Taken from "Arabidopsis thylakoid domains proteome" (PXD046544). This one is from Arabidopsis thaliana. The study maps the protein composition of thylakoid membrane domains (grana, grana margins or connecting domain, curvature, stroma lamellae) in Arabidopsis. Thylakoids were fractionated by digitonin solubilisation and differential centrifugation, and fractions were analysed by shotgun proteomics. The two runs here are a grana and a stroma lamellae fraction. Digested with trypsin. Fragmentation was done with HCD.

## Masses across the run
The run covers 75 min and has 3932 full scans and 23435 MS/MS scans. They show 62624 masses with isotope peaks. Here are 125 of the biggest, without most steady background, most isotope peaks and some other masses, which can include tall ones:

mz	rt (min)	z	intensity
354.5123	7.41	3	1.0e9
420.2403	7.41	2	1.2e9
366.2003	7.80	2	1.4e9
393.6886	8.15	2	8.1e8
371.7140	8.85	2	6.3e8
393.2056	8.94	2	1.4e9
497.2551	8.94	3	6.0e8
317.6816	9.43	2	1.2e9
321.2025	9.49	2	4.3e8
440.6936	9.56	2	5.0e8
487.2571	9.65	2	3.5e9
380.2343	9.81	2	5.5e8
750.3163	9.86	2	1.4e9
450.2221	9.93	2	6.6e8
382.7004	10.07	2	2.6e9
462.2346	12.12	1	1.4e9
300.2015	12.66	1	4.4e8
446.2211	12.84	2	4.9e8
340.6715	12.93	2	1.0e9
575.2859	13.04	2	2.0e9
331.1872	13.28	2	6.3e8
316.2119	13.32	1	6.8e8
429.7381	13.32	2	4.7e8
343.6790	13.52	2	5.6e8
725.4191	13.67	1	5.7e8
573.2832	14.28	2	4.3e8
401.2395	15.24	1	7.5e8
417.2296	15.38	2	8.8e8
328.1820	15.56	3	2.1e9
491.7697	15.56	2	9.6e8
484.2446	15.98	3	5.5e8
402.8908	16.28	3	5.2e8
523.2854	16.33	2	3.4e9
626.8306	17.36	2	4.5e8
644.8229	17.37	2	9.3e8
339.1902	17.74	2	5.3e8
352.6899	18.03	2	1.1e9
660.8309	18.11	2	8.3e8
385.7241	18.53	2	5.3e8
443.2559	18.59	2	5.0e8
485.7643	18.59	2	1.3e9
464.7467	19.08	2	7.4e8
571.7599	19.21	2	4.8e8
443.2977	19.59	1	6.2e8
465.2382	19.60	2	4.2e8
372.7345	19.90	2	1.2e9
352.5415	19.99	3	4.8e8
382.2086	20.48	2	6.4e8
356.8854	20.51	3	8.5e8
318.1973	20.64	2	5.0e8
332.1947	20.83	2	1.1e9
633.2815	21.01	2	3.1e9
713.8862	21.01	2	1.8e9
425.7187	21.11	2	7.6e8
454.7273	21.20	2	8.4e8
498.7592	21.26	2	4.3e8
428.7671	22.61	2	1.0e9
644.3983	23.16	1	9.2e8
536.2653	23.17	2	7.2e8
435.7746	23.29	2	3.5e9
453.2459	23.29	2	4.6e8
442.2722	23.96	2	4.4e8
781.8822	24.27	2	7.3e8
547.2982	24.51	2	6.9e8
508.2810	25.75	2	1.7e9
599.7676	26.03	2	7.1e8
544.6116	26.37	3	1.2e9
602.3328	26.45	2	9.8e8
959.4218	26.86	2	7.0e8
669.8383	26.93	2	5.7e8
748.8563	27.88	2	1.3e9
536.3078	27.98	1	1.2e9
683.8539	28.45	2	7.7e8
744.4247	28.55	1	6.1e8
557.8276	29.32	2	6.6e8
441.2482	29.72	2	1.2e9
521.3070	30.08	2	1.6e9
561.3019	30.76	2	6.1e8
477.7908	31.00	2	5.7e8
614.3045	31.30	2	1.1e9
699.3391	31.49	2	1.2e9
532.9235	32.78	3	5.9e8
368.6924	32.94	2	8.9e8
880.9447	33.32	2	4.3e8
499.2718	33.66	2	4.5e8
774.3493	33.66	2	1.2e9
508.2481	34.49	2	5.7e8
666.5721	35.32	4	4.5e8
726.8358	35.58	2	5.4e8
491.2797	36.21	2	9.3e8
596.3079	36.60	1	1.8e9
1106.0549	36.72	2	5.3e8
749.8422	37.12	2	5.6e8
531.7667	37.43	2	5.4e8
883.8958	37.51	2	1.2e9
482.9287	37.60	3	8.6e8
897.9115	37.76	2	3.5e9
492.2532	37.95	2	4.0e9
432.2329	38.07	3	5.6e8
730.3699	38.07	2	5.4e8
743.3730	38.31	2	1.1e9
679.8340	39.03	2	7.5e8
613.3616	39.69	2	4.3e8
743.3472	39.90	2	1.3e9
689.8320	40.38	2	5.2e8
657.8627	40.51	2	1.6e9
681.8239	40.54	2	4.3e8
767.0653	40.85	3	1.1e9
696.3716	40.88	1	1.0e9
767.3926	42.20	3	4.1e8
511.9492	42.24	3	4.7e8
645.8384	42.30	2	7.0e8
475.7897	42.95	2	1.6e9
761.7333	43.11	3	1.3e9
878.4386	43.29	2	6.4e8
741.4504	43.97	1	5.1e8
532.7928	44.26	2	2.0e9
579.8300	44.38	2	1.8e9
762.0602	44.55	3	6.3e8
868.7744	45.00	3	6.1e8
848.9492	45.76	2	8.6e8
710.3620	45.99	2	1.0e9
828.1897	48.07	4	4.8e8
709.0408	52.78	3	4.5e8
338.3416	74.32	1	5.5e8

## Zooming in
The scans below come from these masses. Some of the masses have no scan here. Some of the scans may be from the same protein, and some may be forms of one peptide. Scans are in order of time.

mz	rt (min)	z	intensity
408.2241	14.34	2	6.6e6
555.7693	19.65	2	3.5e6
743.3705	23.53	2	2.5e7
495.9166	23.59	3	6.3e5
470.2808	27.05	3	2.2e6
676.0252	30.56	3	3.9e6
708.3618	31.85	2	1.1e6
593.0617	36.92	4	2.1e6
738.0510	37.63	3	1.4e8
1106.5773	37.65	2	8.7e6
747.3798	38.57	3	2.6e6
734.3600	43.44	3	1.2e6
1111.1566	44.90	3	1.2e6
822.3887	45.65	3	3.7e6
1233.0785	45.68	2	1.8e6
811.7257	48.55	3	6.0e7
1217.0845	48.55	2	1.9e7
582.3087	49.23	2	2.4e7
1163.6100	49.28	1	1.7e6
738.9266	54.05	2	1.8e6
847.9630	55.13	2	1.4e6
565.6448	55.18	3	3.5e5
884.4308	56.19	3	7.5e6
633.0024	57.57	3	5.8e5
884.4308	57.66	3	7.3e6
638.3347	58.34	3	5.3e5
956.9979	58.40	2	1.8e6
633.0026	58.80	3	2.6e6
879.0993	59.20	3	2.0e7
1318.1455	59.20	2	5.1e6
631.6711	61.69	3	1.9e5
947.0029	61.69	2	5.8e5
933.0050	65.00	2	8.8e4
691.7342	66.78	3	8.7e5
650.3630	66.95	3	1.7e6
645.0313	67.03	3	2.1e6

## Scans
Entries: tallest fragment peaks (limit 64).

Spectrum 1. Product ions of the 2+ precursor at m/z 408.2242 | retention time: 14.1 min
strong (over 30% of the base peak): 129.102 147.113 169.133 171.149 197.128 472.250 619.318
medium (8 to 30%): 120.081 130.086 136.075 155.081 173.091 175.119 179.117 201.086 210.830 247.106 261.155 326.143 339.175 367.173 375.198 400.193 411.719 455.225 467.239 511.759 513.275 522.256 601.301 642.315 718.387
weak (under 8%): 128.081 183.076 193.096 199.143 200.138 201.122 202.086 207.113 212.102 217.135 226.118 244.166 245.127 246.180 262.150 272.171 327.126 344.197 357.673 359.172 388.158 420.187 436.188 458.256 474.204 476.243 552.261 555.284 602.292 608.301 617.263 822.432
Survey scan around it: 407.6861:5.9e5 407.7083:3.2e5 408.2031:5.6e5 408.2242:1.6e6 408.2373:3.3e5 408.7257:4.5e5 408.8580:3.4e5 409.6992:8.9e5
Plausible peptides:
#1 PVFPNNK	confident
From: Photosystem I chlorophyll a/b-binding protein 2, chloroplastic (LHCA2, Q9SYW8)
Fragment annotation: a2 169.133; y4 472.250; y5 619.318; b2 197.128; y1-H2O 129.102; y1 147.113; y1-NH3 130.086; F immonium 120.081; y4-NH3 455.225; y2 261.155; y6 718.387; b2-H2O 179.117; y3 375.198; int. PNN 326.143; b3 344.197; int. PN 212.102; y5-NH3 602.292; int. FPN 359.172; int. FP 245.127; int. FP-CO 217.135

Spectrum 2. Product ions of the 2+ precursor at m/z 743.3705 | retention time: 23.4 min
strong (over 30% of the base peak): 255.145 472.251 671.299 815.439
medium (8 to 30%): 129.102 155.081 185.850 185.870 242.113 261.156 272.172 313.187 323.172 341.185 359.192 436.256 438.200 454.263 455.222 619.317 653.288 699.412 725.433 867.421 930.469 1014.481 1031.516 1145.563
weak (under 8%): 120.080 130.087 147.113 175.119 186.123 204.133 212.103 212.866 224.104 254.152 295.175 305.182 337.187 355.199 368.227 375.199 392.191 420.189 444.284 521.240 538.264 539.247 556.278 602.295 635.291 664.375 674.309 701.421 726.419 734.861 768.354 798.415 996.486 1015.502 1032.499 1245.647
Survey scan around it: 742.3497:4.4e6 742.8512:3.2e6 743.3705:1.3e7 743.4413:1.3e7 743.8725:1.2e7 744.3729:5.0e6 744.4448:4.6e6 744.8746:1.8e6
Compared with scan 1, this peptide measures about 670.29 Da heavier. Shared peaks include that scan's y1, y2, y3, y4 and y5. Shifted by that mass: scan 1's b2 to 867.421 (b9 here), b3 to 1014.481 (b10 here).
Plausible peptides:
#1 PGSVNTDPVFPNNK	confident
From: Photosystem I chlorophyll a/b-binding protein 2, chloroplastic (LHCA2, Q9SYW8)
Fragment annotation: y4 472.251; y7 815.439; b7 671.299; y5 619.317; b3 242.113; b5 455.222; b4 341.185; b10 1014.481; y10 1145.563; b4-H2O 323.172; y1-H2O 129.102; y2 261.156; b9 867.421; b5-NH3 438.200; b2 155.081; a4 313.187; y8 930.469; b7-H2O 653.288; y9 1031.516; y3 375.199; b3-H2O 224.104; prec-NH3²⁺ 734.861; y1 147.113; b6-H2O 538.264; b10-H2O 996.486; b6-NH3 539.247; y5-NH3 602.295; y7-NH3 798.415; int. PN 212.103; y1-NH3 130.087; b8 768.354; F immonium 120.080; b6 556.278

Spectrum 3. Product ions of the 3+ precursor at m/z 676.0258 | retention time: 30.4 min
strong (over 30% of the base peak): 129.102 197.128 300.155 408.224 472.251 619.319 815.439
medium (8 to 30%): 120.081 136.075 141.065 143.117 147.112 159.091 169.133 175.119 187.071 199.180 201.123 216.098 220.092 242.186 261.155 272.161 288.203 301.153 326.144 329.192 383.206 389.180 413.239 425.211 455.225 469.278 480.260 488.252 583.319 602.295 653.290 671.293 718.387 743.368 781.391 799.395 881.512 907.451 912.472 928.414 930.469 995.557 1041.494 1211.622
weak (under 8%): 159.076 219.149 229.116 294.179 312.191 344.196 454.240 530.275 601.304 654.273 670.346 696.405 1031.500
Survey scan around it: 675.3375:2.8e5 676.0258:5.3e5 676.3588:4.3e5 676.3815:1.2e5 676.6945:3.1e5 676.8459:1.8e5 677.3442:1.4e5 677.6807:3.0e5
Compared with scan 2, this peptide measures about 540.33 Da heavier. Shared peaks include that scan's y1, y2, y4, y5, y7 and y8. Moved by the same mass: scan 2's b4 to 881.512 (b9 here), b5 to 995.557 (b10 here), b7 to 1211.622 (b12 here).
Plausible peptides:
#1 ADIIKPGSVNTDPVFPNNK	confident
From: Photosystem I chlorophyll a/b-binding protein 2, chloroplastic (LHCA2, Q9SYW8)
Fragment annotation: y4 472.251; y7 815.439; y5 619.319; b3 300.155; y7²⁺ 408.224; y1-H2O 129.102; int. PV 197.128; int. PV-CO 169.133; int. PNN 326.144; y4-NH3 455.225; F immonium 120.081; b2 187.071; b12 1211.622; y6 718.387; b4 413.239; b8-NH3²⁺ 383.206; y8 930.469; int. SVN 301.153; b9 881.512; int. NT 216.098; int. DI-CO 201.123; y2 261.155; y1 147.112; int. IK 242.186; y5-NH3 602.295; y14²⁺ 743.368; b10 995.557; a3 272.161; a2 159.076; prec-NH3³⁺ 670.346; int. DI 229.116; y4-H2O 454.240; int. PVF 344.196

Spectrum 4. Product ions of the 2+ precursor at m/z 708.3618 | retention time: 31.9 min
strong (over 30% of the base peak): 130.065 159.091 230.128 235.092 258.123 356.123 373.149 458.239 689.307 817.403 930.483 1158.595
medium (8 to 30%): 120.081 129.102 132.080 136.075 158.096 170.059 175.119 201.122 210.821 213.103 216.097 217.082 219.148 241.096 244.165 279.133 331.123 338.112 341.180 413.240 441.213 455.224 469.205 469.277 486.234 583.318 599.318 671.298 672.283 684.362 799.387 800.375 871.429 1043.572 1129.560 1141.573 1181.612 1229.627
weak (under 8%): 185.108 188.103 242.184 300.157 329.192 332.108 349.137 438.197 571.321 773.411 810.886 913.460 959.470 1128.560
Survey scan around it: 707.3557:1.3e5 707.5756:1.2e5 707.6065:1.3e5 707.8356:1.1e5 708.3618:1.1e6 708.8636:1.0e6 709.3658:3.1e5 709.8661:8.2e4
Plausible peptides:
#1 WADIIKPGSVNTD	confident
From: Photosystem I chlorophyll a/b-binding protein 2, chloroplastic (LHCA2, Q9SYW8)
Fragment annotation: y7 689.307; W immonium 159.091; b3 373.149; a2 230.128; y11 1158.595; b2 258.123; y8 817.403; y9 930.483; y2 235.092; a4 458.239; b4 486.234; y12 1229.627; y7-NH3 672.283; int. NT 216.097; y3-H2O 331.123; y10 1043.572; y7-H2O 671.298; y2-H2O 217.082; b5 599.318; y11-NH3 1141.573; y8-H2O 799.387; int. ADII 413.240; y8-NH3 800.375; int. PGSVN 455.224; int. PGSV 341.180; y3-NH3 332.108; int. NT-CO 188.103; y9-NH3 913.460; a5 571.321; y3 349.137; int. IK 242.184

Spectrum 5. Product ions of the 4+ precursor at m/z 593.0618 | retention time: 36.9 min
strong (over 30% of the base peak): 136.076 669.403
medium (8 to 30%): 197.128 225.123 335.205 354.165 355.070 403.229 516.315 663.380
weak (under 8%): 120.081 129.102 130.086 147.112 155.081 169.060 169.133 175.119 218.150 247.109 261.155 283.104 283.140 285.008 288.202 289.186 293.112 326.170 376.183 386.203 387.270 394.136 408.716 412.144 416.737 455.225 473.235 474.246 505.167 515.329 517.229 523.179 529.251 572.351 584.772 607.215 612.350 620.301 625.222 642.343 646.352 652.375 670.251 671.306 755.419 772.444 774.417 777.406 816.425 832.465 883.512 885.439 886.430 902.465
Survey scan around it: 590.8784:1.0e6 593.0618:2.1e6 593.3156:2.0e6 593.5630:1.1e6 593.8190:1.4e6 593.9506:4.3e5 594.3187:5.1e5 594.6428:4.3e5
Plausible peptides:
#1 RWADIIKPGSVNTDPVFPN[+0.9840]NK	probable
#2 RWADIIKPGSVNTDPVFPNN[+0.9840]K	unlikely
The site of the modification is ambiguous.
From: Photosystem I chlorophyll a/b-binding protein 2, chloroplastic (LHCA2, Q9SYW8)
Fragment annotation (first sequence): F immonium 120.081; y1-H2O 129.102; y4 473.235; b14²⁺ 777.406; b6 755.419; y1 147.112; y2 261.155; b4 529.251; y5 620.301; y7 816.425; y7²⁺ 408.716; b7 883.512; b11²⁺ 612.350; y1-NH3 130.086; y4-H2O 455.225; y3 376.183

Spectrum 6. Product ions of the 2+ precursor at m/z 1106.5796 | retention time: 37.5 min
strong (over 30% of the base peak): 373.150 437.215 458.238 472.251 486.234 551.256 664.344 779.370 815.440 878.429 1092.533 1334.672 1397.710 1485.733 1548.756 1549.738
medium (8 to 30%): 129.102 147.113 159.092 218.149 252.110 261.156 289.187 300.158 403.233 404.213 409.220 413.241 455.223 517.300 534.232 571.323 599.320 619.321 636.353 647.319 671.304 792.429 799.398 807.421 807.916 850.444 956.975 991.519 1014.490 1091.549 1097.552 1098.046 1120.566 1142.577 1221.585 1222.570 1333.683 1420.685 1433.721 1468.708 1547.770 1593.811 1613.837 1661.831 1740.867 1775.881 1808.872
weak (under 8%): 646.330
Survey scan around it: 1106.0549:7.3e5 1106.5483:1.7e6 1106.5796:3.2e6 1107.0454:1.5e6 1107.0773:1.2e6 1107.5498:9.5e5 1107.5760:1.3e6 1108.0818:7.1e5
Relative to scan 3, this peptide measures about 186.09 Da heavier. Shared peaks include that scan's y1, y2, y4, y5 and y7. Moved by the same mass: that scan's b2 to 373.150 (b3 here), b3 to 486.234 (b4 here), b4 to 599.320 (b5 here), b12 to 1397.710 (b13 here).
Plausible peptides:
#1 WADIIKPGSVNTDPVFPNNK	probable
From: Photosystem I chlorophyll a/b-binding protein 2, chloroplastic (LHCA2, Q9SYW8)
Fragment annotation: y4 472.251; y14 1485.733; y7 815.440; b4 486.234; b3 373.150; a4 458.238; b13 1397.710; y5 619.321; b5 599.320; prec-NH3²⁺ 1098.046; y1-H2O 129.102; y4-NH3 455.223; a5 571.323; y9-NH3 1014.490; y1 147.113; y15 1613.837; int. ADII 413.241; b15 1593.811; y15²⁺ iso1 807.916; y15²⁺ 807.421; y2 261.156; y14-NH3 1468.708; W immonium 159.092
Likely also present: LGEHNIDVLEGNEQFINAAK (2+), giving y2 218.149; y3 289.187; b3 300.158; y4 403.233; b4 437.215; b5 551.256; b6 664.344; b7 779.370; b9 991.519; y10 1091.549; b10 1120.566; y12 1333.683; y14 1547.770; b16 1808.872

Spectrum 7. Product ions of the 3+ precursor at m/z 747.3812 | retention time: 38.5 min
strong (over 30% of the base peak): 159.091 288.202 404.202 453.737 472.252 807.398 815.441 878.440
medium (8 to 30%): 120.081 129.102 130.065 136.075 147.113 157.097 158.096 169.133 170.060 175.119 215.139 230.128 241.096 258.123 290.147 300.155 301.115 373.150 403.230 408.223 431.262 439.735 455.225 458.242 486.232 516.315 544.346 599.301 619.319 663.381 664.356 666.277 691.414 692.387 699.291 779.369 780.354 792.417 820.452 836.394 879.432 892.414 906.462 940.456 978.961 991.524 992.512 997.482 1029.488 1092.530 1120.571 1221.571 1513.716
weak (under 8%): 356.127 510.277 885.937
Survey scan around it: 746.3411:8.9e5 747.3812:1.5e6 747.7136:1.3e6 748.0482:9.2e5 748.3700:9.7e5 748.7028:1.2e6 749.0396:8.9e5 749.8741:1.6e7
Plausible peptides:
#1 WADIIKPGS[+27.9949]VNTDPVFPNNK	unlikely
#2 WADIIKPGSVNT[+27.9949]DPVFPNNK	unlikely
The site of the modification is ambiguous.
From: Photosystem I chlorophyll a/b-binding protein 2, chloroplastic (LHCA2, Q9SYW8), if the peptide is right
Fragment annotation (first sequence): y4 472.252; y7 815.441; W immonium 159.091; y5 619.319; F immonium 120.081; y1-H2O 129.102; a2 230.128; prec²⁺ 1120.571; y14 1513.716; b3 373.150; y7²⁺ 408.223; y1 147.113; b2 258.123; int. ADI 300.155; b4 486.232; a4 458.242; y4-NH3 455.225

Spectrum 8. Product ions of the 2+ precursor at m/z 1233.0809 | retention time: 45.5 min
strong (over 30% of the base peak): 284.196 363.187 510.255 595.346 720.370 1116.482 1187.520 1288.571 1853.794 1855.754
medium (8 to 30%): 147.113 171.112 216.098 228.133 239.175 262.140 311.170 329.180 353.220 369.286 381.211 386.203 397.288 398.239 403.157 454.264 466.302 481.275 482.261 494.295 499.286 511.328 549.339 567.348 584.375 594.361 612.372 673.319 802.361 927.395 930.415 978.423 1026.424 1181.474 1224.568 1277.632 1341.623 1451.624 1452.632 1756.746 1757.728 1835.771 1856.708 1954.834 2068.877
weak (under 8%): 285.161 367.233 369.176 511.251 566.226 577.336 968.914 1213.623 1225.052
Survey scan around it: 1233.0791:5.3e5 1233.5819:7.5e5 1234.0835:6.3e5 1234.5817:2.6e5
Plausible peptides:
#1 IGILNTPSW[+31.9898]YTAGEQEYFTDK	probable
From: Photosystem I chlorophyll a/b-binding protein 2, chloroplastic (LHCA2, Q9SYW8)
Fragment annotation: y15 1853.794; b3 284.196; y9 1116.482; y4 510.255; b6-NH3 595.346; y11 1288.571; y3 363.187; y10 1187.520; y5 673.319; y15²⁺ 927.395; b6-H2O 594.361; int. LN 228.133; y7 930.415; int. GILN 398.239; int. NT 216.098; y12 iso1 1452.632; int. LNT 329.180; y16 1954.834; y12 1451.624; y6 802.361; b6 612.372; b5-NH3 494.295; b2 171.112; int. LNT-H2O 311.170; y2 262.140; y17 2068.877; y1 147.113; y14 1756.746; y15-H2O 1835.771; b5 511.328; prec-NH3²⁺ 1224.568; a6 584.375; y17-NH3²⁺ 1026.424; y16-H2O²⁺ 968.914; int. PSW[+31.9898]Y 566.226

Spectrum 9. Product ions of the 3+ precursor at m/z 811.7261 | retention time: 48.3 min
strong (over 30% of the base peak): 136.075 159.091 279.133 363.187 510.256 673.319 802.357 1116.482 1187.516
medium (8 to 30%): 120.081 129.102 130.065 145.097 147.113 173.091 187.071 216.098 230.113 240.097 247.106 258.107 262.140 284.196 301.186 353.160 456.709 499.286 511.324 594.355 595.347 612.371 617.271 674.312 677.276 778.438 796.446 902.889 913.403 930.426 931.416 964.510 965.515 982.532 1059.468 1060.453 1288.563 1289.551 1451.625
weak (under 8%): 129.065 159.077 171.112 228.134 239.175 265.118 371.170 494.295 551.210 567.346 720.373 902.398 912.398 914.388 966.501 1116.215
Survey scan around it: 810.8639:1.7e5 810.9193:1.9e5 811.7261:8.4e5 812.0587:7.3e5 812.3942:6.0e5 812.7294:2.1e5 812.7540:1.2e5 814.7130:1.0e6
Against scan 8, the neutral mass is about 31.99 Da lighter. Shared peaks include scan 8's y4, y5, y6, y7, y9, y10, y11 and y12.
Plausible peptides:
#1 IGILNTPSWYTAGEQEYFTDK	confident
From: Photosystem I chlorophyll a/b-binding protein 2, chloroplastic (LHCA2, Q9SYW8)
Fragment annotation: Y immonium 136.075; y9 1116.482; W immonium 159.091; y4 510.256; y10 1187.516; y3 363.187; y5 673.319; y6 802.357; y11 1288.563; b3 284.196; y7 930.426; y1 147.113; F immonium 120.081; y2 262.140; b9 982.532; b9-NH3 965.515; b6 612.371; y7-NH3 913.403; b6-NH3 595.347; int. EQ 258.107; y8 1059.468; b8-H2O 778.438; y1-H2O 129.102; int. YT-H2O 247.106; b8 796.446; int. GE 187.071; int. EQ-H2O 240.097; y3-H2O²⁺ 173.091; b5 511.324; y15-NH3²⁺ 902.889; int. TAG 230.113; b6-H2O 594.355; y12 1451.625; int. PSW-H2O 353.160; int. NT 216.098; y7-H2O²⁺ 456.709; y7-H2O 912.398; b2 171.112; int. LN 228.134; b5-NH3 494.295; int. YT 265.118; int. PSW 371.170; y15-H2O²⁺ 902.398; int. GE-CO 159.077; int. AG 129.065

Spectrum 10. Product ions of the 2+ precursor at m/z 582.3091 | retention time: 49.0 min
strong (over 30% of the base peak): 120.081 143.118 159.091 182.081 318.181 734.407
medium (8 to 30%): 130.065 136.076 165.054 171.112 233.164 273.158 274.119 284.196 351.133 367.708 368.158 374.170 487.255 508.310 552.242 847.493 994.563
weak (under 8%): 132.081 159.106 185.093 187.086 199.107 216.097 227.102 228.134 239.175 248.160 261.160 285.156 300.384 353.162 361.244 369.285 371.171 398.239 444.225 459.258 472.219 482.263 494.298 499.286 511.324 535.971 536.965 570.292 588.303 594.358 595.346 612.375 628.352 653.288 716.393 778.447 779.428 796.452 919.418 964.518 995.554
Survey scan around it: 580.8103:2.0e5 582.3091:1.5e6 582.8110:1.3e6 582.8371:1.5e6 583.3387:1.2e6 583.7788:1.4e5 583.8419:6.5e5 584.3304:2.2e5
Against scan 9, the neutral mass is about 1269.55 Da lighter. The peaks in common include that scan's b2, b3, b5, b6 and b8.
Plausible peptides:
#1 IGILNTPSWY	confident
From: Photosystem I chlorophyll a/b-binding protein 2, chloroplastic (LHCA2, Q9SYW8)
Fragment annotation: W immonium 159.091; y1 182.081; a2 143.118; Y immonium 136.076; b2 171.112; b3 284.196; y4 552.242; y2 368.158; b8-H2O 778.447; int. PSW 371.171; b6-NH3 595.346; b6-H2O 594.358; b8-NH3 779.428; int. PSW-H2O 353.162; b6 612.375; y5 653.288; b8 796.452; int. GILN 398.239; b5 511.324; b9-H2O 964.518; int. TPSW 472.219; b5-NH3 494.298

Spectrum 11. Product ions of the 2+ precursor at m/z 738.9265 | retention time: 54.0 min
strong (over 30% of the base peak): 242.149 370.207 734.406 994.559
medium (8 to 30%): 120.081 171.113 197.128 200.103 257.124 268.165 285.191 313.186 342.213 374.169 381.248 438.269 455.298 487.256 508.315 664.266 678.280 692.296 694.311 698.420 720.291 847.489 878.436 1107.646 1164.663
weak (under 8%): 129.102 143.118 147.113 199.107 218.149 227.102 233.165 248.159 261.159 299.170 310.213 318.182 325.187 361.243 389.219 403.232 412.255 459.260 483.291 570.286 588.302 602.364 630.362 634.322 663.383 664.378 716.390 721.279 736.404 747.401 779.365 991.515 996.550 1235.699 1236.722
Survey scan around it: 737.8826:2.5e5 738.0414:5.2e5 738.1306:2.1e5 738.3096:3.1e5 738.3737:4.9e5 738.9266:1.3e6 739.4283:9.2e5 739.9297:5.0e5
Plausible peptides:
#1 LGAAGIFIPEFLTK	confident
From: Photosystem I chlorophyll a/b-binding protein 2, chloroplastic (LHCA2, Q9SYW8)
Fragment annotation: y6 734.406; y8 994.559; b3 242.149; b5 370.207; a5 342.213; y10 1164.663; b2 171.113; y7 847.489; a6 455.298; a4 285.191; F immonium 120.081; y4 508.315; int. PEF 374.169; int. GAAG 257.124; int. FIPE 487.256; b4 313.186; y9 1107.646; int. GAA 200.103; b6 483.291; a7 602.364; y11 1235.699; y1 147.113; int. GIF 318.182; b7 630.362; int. PE 227.102; y6-H2O 716.390; y2 248.159; a2 143.118; int. IF-CO 233.165; int. IF 261.159; int. PEFLT 588.302; int. AGIF 389.219; int. PE-CO 199.107; y3 361.243; y1-H2O 129.102

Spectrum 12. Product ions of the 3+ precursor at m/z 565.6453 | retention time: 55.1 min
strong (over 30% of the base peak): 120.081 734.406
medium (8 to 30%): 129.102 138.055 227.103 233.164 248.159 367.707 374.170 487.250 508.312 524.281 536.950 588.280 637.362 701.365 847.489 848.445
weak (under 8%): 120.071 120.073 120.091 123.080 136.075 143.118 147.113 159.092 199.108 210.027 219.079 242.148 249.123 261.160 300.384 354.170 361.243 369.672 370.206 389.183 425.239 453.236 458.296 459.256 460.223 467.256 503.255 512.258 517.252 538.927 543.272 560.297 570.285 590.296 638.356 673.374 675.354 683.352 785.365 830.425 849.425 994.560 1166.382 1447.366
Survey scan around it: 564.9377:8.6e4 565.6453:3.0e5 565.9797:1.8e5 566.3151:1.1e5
Compared with scan 11, this peptide measures about 218.08 Da heavier. Recurring here: that scan's y1, y2, y3, y4, y6, y7 and y8. Shifted by that mass: scan 11's b2 to 389.183 (b4 here), b3 to 460.223 (b5 here), b5 to 588.280 (b7 here), b6 to 701.365 (b8 here).
Plausible peptides:
#1 AM[+15.9949]LGAAGIFIPEFLTK	confident
From: Photosystem I chlorophyll a/b-binding protein 2, chloroplastic (LHCA2, Q9SYW8)
Fragment annotation: F immonium 120.081; y6 734.406; int. PEF 374.170; y6²⁺ 367.707; b7 588.280; b8 701.365; int. IF-CO 233.164; y5 637.362; int. PE 227.103; y4 508.312; y7 847.489; y2 248.159; y1-H2O 129.102; b7-CH4SO 524.281; int. IF 261.160; y3 361.243; y1 147.113; b2 219.079; int. PE-CO 199.108; b8-H2O 683.352; y13-H2O²⁺ 673.374; y8 994.560; b9-H2O 830.425; int. LGA 242.148; b4 389.183; b5 460.223

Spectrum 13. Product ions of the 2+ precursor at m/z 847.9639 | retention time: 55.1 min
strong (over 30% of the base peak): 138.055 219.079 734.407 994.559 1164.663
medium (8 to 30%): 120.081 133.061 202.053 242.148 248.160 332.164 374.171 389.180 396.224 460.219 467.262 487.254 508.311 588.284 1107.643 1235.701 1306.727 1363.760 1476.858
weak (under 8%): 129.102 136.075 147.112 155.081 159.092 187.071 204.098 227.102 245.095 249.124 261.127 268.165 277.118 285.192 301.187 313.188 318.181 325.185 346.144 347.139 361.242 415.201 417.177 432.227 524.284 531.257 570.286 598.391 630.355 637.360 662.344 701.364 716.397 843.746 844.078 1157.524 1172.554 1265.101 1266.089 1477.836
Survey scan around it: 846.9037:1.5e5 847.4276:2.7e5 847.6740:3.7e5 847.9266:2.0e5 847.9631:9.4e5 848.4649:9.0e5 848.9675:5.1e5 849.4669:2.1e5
Same neutral mass as scan 12, at another charge and at about the same time. Shared peaks include that scan's b8, y1, y2, y3, y4, y5, y6 and y8.
Plausible peptides:
#1 AM[+15.9949]LGAAGIFIPEFLTK	confident
From: Photosystem I chlorophyll a/b-binding protein 2, chloroplastic (LHCA2, Q9SYW8)
Fragment annotation: y6 734.407; b2 219.079; y8 994.559; y10 1164.663; y11 1235.701; y13 1363.760; F immonium 120.081; b6-CH4SO 467.262; b5-CH4SO 396.224; b5 460.219; y4 508.311; int. PEF 374.171; y14 1476.858; b4 389.180; int. FIPE 487.254; y9 1107.643; b7 588.284; y2 248.160; b3 332.164; int. LGA 242.148; y12 1306.727; int. EF 277.118; a5 432.227; b6 531.257; y3 361.242; int. PE 227.102; b8 701.364; y5 637.360; b7-CH4SO 524.284; y1-H2O 129.102; b2-CH4SO 155.081; y6-H2O 716.397; b4-CH4SO 325.185; b3-CH4SO 268.165; int. M[+15.9949]L 261.127; int. GIF 318.181; int. EF-CO 249.124; y1 147.112; int. LGAA 313.188

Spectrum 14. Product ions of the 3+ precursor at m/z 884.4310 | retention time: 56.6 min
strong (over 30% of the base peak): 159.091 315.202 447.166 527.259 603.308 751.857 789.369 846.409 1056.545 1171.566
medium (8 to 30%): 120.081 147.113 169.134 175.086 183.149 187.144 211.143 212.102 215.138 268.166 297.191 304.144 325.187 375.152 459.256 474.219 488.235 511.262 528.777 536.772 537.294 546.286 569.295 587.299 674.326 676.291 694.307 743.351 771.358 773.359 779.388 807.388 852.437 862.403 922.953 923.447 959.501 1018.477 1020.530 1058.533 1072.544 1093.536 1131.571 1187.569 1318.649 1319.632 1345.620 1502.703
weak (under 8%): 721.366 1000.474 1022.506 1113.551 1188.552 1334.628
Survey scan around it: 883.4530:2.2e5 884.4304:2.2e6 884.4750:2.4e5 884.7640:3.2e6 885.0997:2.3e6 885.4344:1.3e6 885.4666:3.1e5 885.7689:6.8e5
Plausible peptides:
#1 LTGTDVGYPGGLW[+15.9949]FDPLGWGSGSPAK	likely
From: Photosystem I chlorophyll a/b-binding protein 2, chloroplastic (LHCA2, Q9SYW8), if the peptide is right
Fragment annotation: y11 1056.545; b8-H2O 789.369; y9 846.409; y7 603.308; y3 315.202; y14-H2O²⁺ 751.857; int. PGGLW[+15.9949] 527.259; W immonium 159.091; y12 1171.566; b8 807.388; int. PL-CO 183.149; F immonium 120.081; y18²⁺ iso1 923.447; y3-H2O 297.191; int. PGGL 325.187; int. PGG 212.102; y13 1318.649; y11²⁺ 528.777; y18²⁺ 922.953; b12 1131.571; y1 147.113; int. PLG 268.166; int. PL 211.143; y10 959.501; b6-H2O 569.295; y5 459.256; y6 546.286; y14-H2O 1502.703; int. PGGLW[+15.9949]F 674.326; b5 488.235; b6 587.299; int. TGTD 375.152; a8 779.388; b11 1018.477; b2 215.138; a2 187.144; int. PLGWG 511.262; b11-H2O 1000.474; b12-H2O 1113.551

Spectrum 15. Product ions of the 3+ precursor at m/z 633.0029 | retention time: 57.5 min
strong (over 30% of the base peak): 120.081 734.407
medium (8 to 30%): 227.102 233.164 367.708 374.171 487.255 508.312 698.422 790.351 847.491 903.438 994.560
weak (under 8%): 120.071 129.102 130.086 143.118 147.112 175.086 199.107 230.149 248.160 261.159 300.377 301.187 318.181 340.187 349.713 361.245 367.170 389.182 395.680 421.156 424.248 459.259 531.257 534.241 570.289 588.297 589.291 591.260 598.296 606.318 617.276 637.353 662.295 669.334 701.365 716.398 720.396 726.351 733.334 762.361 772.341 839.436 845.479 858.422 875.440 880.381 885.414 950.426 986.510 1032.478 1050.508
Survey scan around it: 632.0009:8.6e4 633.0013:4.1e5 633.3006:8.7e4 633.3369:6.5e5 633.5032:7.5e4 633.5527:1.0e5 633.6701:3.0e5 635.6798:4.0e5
Relative to scan 12, this peptide measures about 202.07 Da heavier. Shared peaks include that scan's y2, y3, y4, y5, y6, y6²⁺, y7 and y8. Shifted by that mass: scan 12's b2 to 421.156 (b3 here), b4 to 591.260 (b5 here), b5 to 662.295 (b6 here), b7 to 790.351 (b8 here), b8 to 903.438 (b9 here).
Plausible peptides:
#1 W[+15.9949]AM[+15.9949]LGAAGIFIPEFLTK	likely
From: Photosystem I chlorophyll a/b-binding protein 2, chloroplastic (LHCA2, Q9SYW8), if the peptide is right
Fragment annotation: y6 734.407; F immonium 120.081; b8 790.351; y6²⁺ 367.708; int. PEF 374.171; int. IF-CO 233.164; b9 903.438; y8 994.560; y7 847.491; int. PE 227.102; y4 508.312; int. FIPE 487.255; b6 662.295; b8-CH4SO 726.351; int. IF 261.159; y2 248.160; a8 762.361; b10 1050.508; y3 361.245; y5 637.353; b8-H2O 772.341; y1-H2O 129.102; b7 733.334; a1 175.086; int. PE-CO 199.107; b9-CH4SO 839.436; y1 147.112; b3 421.156; a9 875.440; y6-H2O 716.398; b6-CH4SO 598.296; b10-CH4SO 986.510; b5 591.260; y1-NH3 130.086; int. GIF 318.181; b7-CH4SO 669.334; y7²⁺ 424.248; int. AM[+15.9949]LG 389.182; b4 534.241; int. IPE 340.187; y2-H2O 230.149

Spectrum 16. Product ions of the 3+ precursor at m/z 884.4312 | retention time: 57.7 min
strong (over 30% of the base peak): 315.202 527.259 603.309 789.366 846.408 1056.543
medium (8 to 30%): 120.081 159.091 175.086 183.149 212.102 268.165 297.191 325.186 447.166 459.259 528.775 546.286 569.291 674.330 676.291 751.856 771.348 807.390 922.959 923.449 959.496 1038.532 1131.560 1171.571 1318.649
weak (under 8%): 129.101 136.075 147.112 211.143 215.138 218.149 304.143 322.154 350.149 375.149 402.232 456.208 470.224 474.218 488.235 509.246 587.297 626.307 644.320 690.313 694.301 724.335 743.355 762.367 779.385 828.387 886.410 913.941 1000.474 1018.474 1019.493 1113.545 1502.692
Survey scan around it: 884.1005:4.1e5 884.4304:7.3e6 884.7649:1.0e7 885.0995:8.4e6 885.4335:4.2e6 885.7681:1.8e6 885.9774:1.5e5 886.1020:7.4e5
Plausible peptides:
#1 LTGTDVGYPGGLW[+15.9949]FDPLGWGSGSPAK	probable
From: Photosystem I chlorophyll a/b-binding protein 2, chloroplastic (LHCA2, Q9SYW8)
Fragment annotation: b8-H2O 789.366; y11 1056.543; y9 846.408; y7 603.309; int. PGGLW[+15.9949] 527.259; y3 315.202; y11²⁺ 528.775; y12 1171.571; y14-H2O²⁺ 751.856; b8 807.390; int. PL-CO 183.149; y3-H2O 297.191; F immonium 120.081; y13 1318.649; int. PGGL 325.186; y10 959.496; y6 546.286; y5 459.259; int. PGG 212.102; y18²⁺ 922.959; W immonium 159.091; b12 1131.560; b6-H2O 569.291; int. PGGLW[+15.9949]F 674.330; y11-H2O 1038.532; int. PLG 268.165; int. TGTD 375.149; int. PL 211.143; Y immonium 136.075; y1 147.112; b11-H2O 1000.474; b6 587.297; b5 488.235; b11 1018.474; b2 215.138; y4 402.232; y14-H2O 1502.692; b7-H2O 626.307; b7 644.320; y9-H2O 828.387; b5-H2O 470.224; b12-H2O 1113.545; y1-H2O 129.101; int. W[+15.9949]F 350.149; y2 218.149; y18-H2O²⁺ 913.941; int. W[+15.9949]F-CO 322.154

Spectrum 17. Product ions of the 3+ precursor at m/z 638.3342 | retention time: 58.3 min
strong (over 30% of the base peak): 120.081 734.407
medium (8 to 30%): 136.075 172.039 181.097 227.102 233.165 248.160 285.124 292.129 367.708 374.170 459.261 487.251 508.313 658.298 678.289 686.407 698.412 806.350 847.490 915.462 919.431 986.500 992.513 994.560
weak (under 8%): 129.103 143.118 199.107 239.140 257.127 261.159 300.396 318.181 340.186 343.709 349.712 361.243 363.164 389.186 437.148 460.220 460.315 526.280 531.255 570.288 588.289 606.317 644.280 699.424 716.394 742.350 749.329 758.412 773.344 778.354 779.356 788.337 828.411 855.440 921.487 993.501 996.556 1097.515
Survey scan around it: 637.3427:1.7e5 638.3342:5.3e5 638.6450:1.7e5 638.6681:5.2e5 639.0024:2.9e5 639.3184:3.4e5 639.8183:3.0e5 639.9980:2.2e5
Relative to scan 12, this peptide measures about 218.07 Da heavier. Shared peaks include that scan's y2, y3, y4, y6, y6²⁺, y7 and y8. Moved by the same mass: scan 12's b2 to 437.148 (b3 here), b5 to 678.289 (b6 here), b7 to 806.350 (b8 here), b8 to 919.431 (b9 here).
Plausible peptides:
#1 W[+31.9898]AM[+15.9949]LGAAGIFIPEFLTK	probable
From: Photosystem I chlorophyll a/b-binding protein 2, chloroplastic (LHCA2, Q9SYW8)
Fragment annotation: y6 734.407; F immonium 120.081; b8 806.350; y8 994.560; y6²⁺ 367.708; int. PEF 374.170; int. IF-CO 233.165; int. PE 227.102; y4 508.313; y7 847.490; int. FIPE 487.251; b6 678.289; b9 919.431; y2 248.160; b3 437.148; int. IPE 340.186; b9-CH4SO 855.440; int. IF 261.159; y3 361.243; b8-CH4SO 742.350; b8-H2O 788.337; y6-H2O 716.394; int. PE-CO 199.107; int. AM[+15.9949]LG 389.186; b7 749.329; int. GIF 318.181; a8 778.354; y1-H2O 129.103

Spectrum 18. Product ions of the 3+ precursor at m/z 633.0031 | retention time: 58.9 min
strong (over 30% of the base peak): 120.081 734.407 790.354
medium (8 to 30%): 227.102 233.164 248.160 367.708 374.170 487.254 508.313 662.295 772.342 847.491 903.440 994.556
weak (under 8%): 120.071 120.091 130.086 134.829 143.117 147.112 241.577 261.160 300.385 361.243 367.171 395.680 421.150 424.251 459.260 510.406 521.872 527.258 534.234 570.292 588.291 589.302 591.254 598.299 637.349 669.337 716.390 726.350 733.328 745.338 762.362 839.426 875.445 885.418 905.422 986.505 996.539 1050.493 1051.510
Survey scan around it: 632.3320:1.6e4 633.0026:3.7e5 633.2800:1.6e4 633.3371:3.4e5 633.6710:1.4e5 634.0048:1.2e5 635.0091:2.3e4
Against scan 17, this peptide measures about 15.99 Da lighter. The peaks in common include that scan's y2, y3, y4, y6, y6²⁺, y7 and y8. Moved by the same mass: scan 17's b3 to 421.150, b6 to 662.295, b7 to 733.328, b8 to 790.354, b9 to 903.440.
Plausible peptides:
#1 W[+15.9949]AM[+15.9949]LGAAGIFIPEFLTK	likely
From: Photosystem I chlorophyll a/b-binding protein 2, chloroplastic (LHCA2, Q9SYW8), if the peptide is right
Fragment annotation: y6 734.407; F immonium 120.081; b8 790.354; y6²⁺ 367.708; int. PEF 374.170; y8 994.556; int. PE 227.102; int. IF-CO 233.164; b9 903.440; int. FIPE 487.254; y7 847.491; y4 508.313; b6 662.295; b8-H2O 772.342; y2 248.160; b8-CH4SO 726.350; b10 1050.493; y3 361.243; b9-H2O 885.418; int. IF 261.160; b7 733.328; b3 421.150; y1 147.112; y5 637.349; y6-H2O 716.390; a9 875.445; a8 762.362; b10-CH4SO 986.505; b5 591.254; b4 534.234; b6-CH4SO 598.299; y7²⁺ 424.251; y1-NH3 130.086; b5-CH4SO 527.258; b7-CH4SO 669.337

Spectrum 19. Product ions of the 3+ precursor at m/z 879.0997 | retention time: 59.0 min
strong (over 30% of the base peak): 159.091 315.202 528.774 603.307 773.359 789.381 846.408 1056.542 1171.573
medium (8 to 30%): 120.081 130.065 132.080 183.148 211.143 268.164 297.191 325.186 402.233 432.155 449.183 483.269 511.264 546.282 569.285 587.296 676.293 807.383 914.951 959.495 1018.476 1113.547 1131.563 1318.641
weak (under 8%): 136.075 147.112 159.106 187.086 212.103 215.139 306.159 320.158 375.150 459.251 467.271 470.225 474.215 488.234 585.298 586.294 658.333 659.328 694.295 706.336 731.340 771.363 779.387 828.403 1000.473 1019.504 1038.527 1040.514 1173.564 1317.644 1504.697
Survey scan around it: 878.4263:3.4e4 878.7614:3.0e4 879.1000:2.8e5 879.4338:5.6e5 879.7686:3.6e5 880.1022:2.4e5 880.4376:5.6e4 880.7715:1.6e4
Relative to scan 16, this peptide measures about 15.99 Da lighter. Recurring here: scan 16's y6, y7, y9, y10, y11, y11²⁺, y12 and y13. Shifted by that mass, divided by the ion's charge: that scan's y18²⁺ to 914.951.
Plausible peptides:
#1 LTGTDVGYPGGLWFDPLGWGSGSPAK	confident
From: Photosystem I chlorophyll a/b-binding protein 2, chloroplastic (LHCA2, Q9SYW8)
Fragment annotation: y11 1056.542; W immonium 159.091; y9 846.408; y7 603.307; y8 789.381; y3 315.202; y11²⁺ 528.774; y12 1171.573; y13 1318.641; F immonium 120.081; int. PL-CO 183.148; int. PGGLW 511.264; b8 807.383; b12 1131.563; y10 959.495; int. PGGL 325.186; y3-H2O 297.191; y6 546.282; y18²⁺ 914.951; int. PL 211.143; b11 1018.476; int. PLG 268.164; b6 587.296; y4 402.233; int. WFD 449.183; b12-H2O 1113.547; b6-H2O 569.285; y5 459.251; int. PGGLWF 658.333; y14 1504.697; b5 488.234; int. TGTD 375.150; y1 147.112; int. PGG 212.103; y11-H2O 1038.527; Y immonium 136.075; b2 215.139; int. VGY 320.158; y12²⁺ 586.294; y9-H2O 828.403; b5-H2O 470.225; y7-H2O 585.298; y23-H2O²⁺ 1173.564; b13 1317.644; a8 779.387; b11-H2O 1000.473

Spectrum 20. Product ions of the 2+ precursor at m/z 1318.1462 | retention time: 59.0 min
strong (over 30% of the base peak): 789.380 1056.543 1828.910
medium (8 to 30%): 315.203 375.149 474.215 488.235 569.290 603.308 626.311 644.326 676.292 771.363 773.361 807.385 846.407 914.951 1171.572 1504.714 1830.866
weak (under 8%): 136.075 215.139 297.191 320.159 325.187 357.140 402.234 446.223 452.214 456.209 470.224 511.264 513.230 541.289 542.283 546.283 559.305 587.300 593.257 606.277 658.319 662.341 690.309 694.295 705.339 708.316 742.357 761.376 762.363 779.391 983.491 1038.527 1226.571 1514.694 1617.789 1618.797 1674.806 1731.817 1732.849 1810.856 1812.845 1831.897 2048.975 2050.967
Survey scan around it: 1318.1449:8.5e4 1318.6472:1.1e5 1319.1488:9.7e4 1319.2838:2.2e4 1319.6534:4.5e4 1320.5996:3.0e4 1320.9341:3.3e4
The same neutral mass as scan 19, in a different charge state and at about the same time. Shared peaks include scan 19's y6, y7, y8, y9, y11, y12, y14 and y18²⁺.
Plausible peptides:
#1 LTGTDVGYPGGLWFDPLGWGSGSPAK	confident
From: Photosystem I chlorophyll a/b-binding protein 2, chloroplastic (LHCA2, Q9SYW8)
Fragment annotation: y11 1056.543; y18 1828.910; y8 789.380; y7 603.308; y9 846.407; y14 1504.714; y3 315.203; y12 1171.572; b8 807.385; y18²⁺ 914.951; b5 488.235; int. TGTD 375.149; b6-H2O 569.290; b7-H2O 626.311; y8-H2O 771.363; b7 644.326; int. PGGLW 511.264; y20 2048.975; b5-H2O 470.224; a8 779.391; y6 546.283; y11-H2O 1038.527; int. PGGL 325.187; y16 1674.806; y15 iso1 1618.797; b2 215.139; int. VGY 320.159; b6 587.300; a6 559.305; y17 1731.817; y3-H2O 297.191; y18-H2O 1810.856; y15 1617.789; y4 402.234; Y immonium 136.075

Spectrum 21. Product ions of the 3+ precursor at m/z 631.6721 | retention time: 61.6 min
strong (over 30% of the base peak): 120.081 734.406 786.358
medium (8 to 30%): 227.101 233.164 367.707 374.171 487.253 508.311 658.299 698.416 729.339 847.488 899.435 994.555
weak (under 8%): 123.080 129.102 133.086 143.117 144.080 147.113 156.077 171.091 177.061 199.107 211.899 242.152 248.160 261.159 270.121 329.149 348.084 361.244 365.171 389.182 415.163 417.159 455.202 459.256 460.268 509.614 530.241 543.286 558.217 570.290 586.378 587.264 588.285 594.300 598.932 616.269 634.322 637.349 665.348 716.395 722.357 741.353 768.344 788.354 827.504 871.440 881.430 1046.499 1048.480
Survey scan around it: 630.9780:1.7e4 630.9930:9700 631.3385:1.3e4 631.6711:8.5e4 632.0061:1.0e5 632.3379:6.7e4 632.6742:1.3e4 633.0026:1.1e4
Against scan 11, the neutral mass is about 416.16 Da heavier. Shared peaks include scan 11's y1, y2, y3, y4, y6, y7 and y8. Shifted by that mass: that scan's b2 to 587.264 (b5 here), b3 to 658.299 (b6 here), b4 to 729.339 (b7 here), b5 to 786.358 (b8 here), b6 to 899.435 (b9 here).
Plausible peptides:
#1 [+27.9949]-WAMLGAAGIFIPEFLTK	probable
From: Photosystem I chlorophyll a/b-binding protein 2, chloroplastic (LHCA2, Q9SYW8)
Fragment annotation: y6 734.406; F immonium 120.081; b8 786.358; int. PEF 374.171; y6²⁺ 367.707; int. IF-CO 233.164; y8 994.555; b9 899.435; b6 658.299; y7 847.488; int. PE 227.101; y4 508.311; b7 729.339; int. FIPE 487.253; b3 417.159; b5 587.264; y2 248.160; a9 871.440; b10 1046.499; b8-H2O 768.344; y6-H2O 716.395; y3 361.244; b4 530.241; int. PE-CO 199.107; int. IF 261.159; b9-H2O 881.430; y1-H2O 129.102; y5 637.349; y1 147.113

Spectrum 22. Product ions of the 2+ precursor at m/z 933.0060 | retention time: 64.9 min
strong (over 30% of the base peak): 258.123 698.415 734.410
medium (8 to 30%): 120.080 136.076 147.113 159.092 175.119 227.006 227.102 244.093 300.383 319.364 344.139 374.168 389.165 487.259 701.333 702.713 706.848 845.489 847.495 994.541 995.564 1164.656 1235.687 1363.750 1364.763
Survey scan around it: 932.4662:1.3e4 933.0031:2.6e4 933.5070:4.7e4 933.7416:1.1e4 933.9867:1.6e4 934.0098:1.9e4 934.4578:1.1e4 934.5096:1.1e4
Relative to scan 21, this peptide measures about 28.00 Da lighter. The peaks in common include that scan's y1, y6 and y7. Shifted by that mass: that scan's b3 to 389.165, b7 to 701.333.
Plausible peptides:
#1 WAMLGAAGIFIPEFLTK	confident
From: Photosystem I chlorophyll a/b-binding protein 2, chloroplastic (LHCA2, Q9SYW8)
Fragment annotation: y6 734.410; b2 258.123; y10 1164.656; b3 389.165; W immonium 159.092; y13 iso1 1364.763; y13 1363.750; y11 1235.687; b7 701.333; F immonium 120.080; y7 847.495; int. PE 227.102; y1 147.113; int. PEF 374.168

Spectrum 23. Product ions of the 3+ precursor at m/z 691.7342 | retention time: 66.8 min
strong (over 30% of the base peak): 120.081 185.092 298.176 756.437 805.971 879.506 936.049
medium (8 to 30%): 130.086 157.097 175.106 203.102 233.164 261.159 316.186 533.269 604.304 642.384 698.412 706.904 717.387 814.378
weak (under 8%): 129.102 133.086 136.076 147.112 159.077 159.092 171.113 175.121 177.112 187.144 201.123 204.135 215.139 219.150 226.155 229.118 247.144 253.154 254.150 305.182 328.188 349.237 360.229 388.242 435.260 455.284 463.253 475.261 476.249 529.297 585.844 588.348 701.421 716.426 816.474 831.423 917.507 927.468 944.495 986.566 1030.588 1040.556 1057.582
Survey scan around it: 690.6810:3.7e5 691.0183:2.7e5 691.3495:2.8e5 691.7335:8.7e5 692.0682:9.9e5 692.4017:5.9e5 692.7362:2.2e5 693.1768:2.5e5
Plausible peptides:
#1 TTLFVVELILIGWAEGRR	confident
From: Photosystem I chlorophyll a/b-binding protein 2, chloroplastic (LHCA2, Q9SYW8)
Fragment annotation: y15²⁺ 879.506; y14²⁺ 805.971; y16²⁺ 936.049; y13²⁺ 756.437; F immonium 120.081; b3-H2O 298.176; b2-H2O 185.092; y12²⁺ 706.904; b2 203.102; a2 175.106; y11²⁺ 642.384; int. LF-CO 233.164; int. LF 261.159; b3 316.186; int. TL-CO 187.144; y1 175.121; y7 831.423; int. FV-CO 219.150; y10²⁺ 585.844; y8-NH3 927.468; W immonium 159.092; y3 388.242; y9-NH3 1040.556; y17²⁺ 986.566; b4 463.253; int. TL 215.139; int. IG 171.113; int. VE-CO 201.123; a4 435.260; y8 944.495; int. FV 247.144; int. LFV 360.229; int. VE 229.118; y9 1057.582; int. VELI 455.284; y9²⁺ 529.297; int. VVE 328.188

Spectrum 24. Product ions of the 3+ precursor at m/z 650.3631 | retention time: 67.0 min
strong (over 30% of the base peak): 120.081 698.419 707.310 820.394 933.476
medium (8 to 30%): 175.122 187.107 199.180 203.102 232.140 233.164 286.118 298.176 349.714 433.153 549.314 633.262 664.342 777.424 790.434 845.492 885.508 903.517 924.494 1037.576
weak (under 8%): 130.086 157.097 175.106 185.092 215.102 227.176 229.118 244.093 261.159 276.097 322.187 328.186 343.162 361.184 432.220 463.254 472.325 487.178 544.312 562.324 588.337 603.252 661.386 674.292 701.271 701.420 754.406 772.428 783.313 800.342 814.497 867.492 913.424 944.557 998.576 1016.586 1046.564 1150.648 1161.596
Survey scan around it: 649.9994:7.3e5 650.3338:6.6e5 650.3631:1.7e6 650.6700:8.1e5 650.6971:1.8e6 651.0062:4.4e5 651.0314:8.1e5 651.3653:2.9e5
Relative to scan 23, the neutral mass is about 124.11 Da lighter. Shared peaks include scan 23's b2, b4 and y1. Moved by the same mass: scan 23's y7 to 707.310 (y6 here), y8 to 820.394 (y7 here), y9 to 933.476 (y8 here).
Plausible peptides:
#1 TTLFVVELILIGW[+31.9898]AEGR	probable
From: Photosystem I chlorophyll a/b-binding protein 2, chloroplastic (LHCA2, Q9SYW8)
Fragment annotation: y6 707.310; y7 820.394; F immonium 120.081; y8 933.476; y5-NH3 633.262; b8 903.517; b7 790.434; y2 232.140; b8-H2O 885.508; int. LI-CO 199.180; b2 203.102; b3-H2O 298.176; int. LF-CO 233.164; y1 175.122; y9 1046.564; y4 432.220; b7-H2O 772.428; int. LF 261.159; b5 562.324; y3 361.184; int. LI 227.176; b2-H2O 185.092; a2 175.106; b5-H2O 544.312; b4 463.254; int. VE 229.118; b6 661.386; int. VVE 328.186; int. GW[+31.9898] 276.097

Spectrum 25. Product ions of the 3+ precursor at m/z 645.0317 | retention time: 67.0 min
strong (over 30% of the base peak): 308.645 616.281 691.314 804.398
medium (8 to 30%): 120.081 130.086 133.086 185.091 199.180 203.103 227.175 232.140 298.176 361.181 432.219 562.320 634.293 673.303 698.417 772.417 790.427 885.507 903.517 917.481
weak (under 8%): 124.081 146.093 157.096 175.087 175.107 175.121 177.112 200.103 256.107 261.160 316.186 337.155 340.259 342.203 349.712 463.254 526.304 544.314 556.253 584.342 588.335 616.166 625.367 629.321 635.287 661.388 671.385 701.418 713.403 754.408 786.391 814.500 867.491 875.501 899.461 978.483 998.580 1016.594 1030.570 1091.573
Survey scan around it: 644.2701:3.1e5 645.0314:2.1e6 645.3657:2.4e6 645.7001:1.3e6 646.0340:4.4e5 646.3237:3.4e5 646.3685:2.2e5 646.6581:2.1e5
Compared with scan 24, this peptide measures about 15.99 Da lighter. Recurring here: scan 24's b5, b6, b7, b8, y1, y2, y3 and y4. Moved by the same mass: scan 24's y6 to 691.314, y7 to 804.398, y8 to 917.481, y9 to 1030.570.
Plausible peptides:
#1 TTLFVVELILIGW[+15.9949]AEGR	probable
From: Photosystem I chlorophyll a/b-binding protein 2, chloroplastic (LHCA2, Q9SYW8)
Fragment annotation: y6 691.314; y5-H2O 616.281; y5-H2O²⁺ 308.645; y7 804.398; y8 917.481; y2 232.140; y5 634.293; b8 903.517; y6-H2O 673.303; b3-H2O 298.176; b7 790.427; b8-H2O 885.507; b2 203.103; y4 432.219; int. LI-CO 199.180; F immonium 120.081; y3 361.181; b2-H2O 185.091; b7-H2O 772.417; b5 562.320; int. LI 227.175; a2 175.107; b9 1016.594; y9 1030.570; b3 316.186; y7-H2O 786.391; int. VEL 342.203; b4 463.254; b9-H2O 998.580; b6 661.388; b5-H2O 544.314; int. LF 261.160; y6-H2O²⁺ 337.155; int. LIL 340.259; y1 175.121

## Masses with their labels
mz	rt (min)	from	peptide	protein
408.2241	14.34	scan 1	PVFPNNK	LHCA2
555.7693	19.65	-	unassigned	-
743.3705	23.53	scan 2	PGSVNTDPVFPNNK	LHCA2
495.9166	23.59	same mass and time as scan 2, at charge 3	PGSVNTDPVFPNNK	LHCA2
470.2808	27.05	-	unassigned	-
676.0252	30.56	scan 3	ADIIKPGSVNTDPVFPNNK	LHCA2
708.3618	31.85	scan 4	WADIIKPGSVNTD	LHCA2
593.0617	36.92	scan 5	RWADIIKPGSVNTDPVFPN[+0.9840]NK (site uncertain)	LHCA2
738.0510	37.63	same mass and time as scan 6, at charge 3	WADIIKPGSVNTDPVFPNNK	LHCA2
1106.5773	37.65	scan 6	WADIIKPGSVNTDPVFPNNK	LHCA2
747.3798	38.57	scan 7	WADIIKPGS[+27.9949]VNTDPVFPNNK (only a guess)	LHCA2, if the peptide is right
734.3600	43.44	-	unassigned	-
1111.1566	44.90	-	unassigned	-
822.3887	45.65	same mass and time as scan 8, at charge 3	IGILNTPSW[+31.9898]YTAGEQEYFTDK	LHCA2
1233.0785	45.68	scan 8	IGILNTPSW[+31.9898]YTAGEQEYFTDK	LHCA2
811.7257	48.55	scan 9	IGILNTPSWYTAGEQEYFTDK	LHCA2
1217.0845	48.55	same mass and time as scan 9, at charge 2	IGILNTPSWYTAGEQEYFTDK	LHCA2
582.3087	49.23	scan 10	IGILNTPSWY	LHCA2
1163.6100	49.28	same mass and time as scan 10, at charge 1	IGILNTPSWY	LHCA2
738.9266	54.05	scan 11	LGAAGIFIPEFLTK	LHCA2
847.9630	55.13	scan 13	AM[+15.9949]LGAAGIFIPEFLTK	LHCA2
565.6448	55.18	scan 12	AM[+15.9949]LGAAGIFIPEFLTK	LHCA2
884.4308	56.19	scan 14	LTGTDVGYPGGLW[+15.9949]FDPLGWGSGSPAK (uncertain)	LHCA2, if the peptide is right
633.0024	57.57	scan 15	W[+15.9949]AM[+15.9949]LGAAGIFIPEFLTK (uncertain)	LHCA2, if the peptide is right
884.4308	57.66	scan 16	LTGTDVGYPGGLW[+15.9949]FDPLGWGSGSPAK	LHCA2
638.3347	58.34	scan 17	W[+31.9898]AM[+15.9949]LGAAGIFIPEFLTK	LHCA2
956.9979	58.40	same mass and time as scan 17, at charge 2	W[+31.9898]AM[+15.9949]LGAAGIFIPEFLTK	LHCA2
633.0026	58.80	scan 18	W[+15.9949]AM[+15.9949]LGAAGIFIPEFLTK (uncertain)	LHCA2, if the peptide is right
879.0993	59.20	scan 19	LTGTDVGYPGGLWFDPLGWGSGSPAK	LHCA2
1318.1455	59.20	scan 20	LTGTDVGYPGGLWFDPLGWGSGSPAK	LHCA2
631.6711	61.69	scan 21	[+27.9949]-WAMLGAAGIFIPEFLTK	LHCA2
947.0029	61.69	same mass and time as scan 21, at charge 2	[+27.9949]-WAMLGAAGIFIPEFLTK	LHCA2
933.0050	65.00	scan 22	WAMLGAAGIFIPEFLTK	LHCA2
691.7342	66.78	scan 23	TTLFVVELILIGWAEGRR	LHCA2
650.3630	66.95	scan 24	TTLFVVELILIGW[+31.9898]AEGR	LHCA2
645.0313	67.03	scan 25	TTLFVVELILIGW[+15.9949]AEGR	LHCA2

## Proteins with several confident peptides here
- Scans 1, 2, 3, 4, 5, 6, 8, 9, 10, 11, 12, 13, 16, 17, 19, 20, 21, 22, 23, 24 and 25: 14 peptides of Photosystem I chlorophyll a/b-binding protein 2, chloroplastic (LHCA2, Q9SYW8). These scans cover residues 100-201 of its 257 residues. Scans 7, 14, 15 and 18 may belong here too.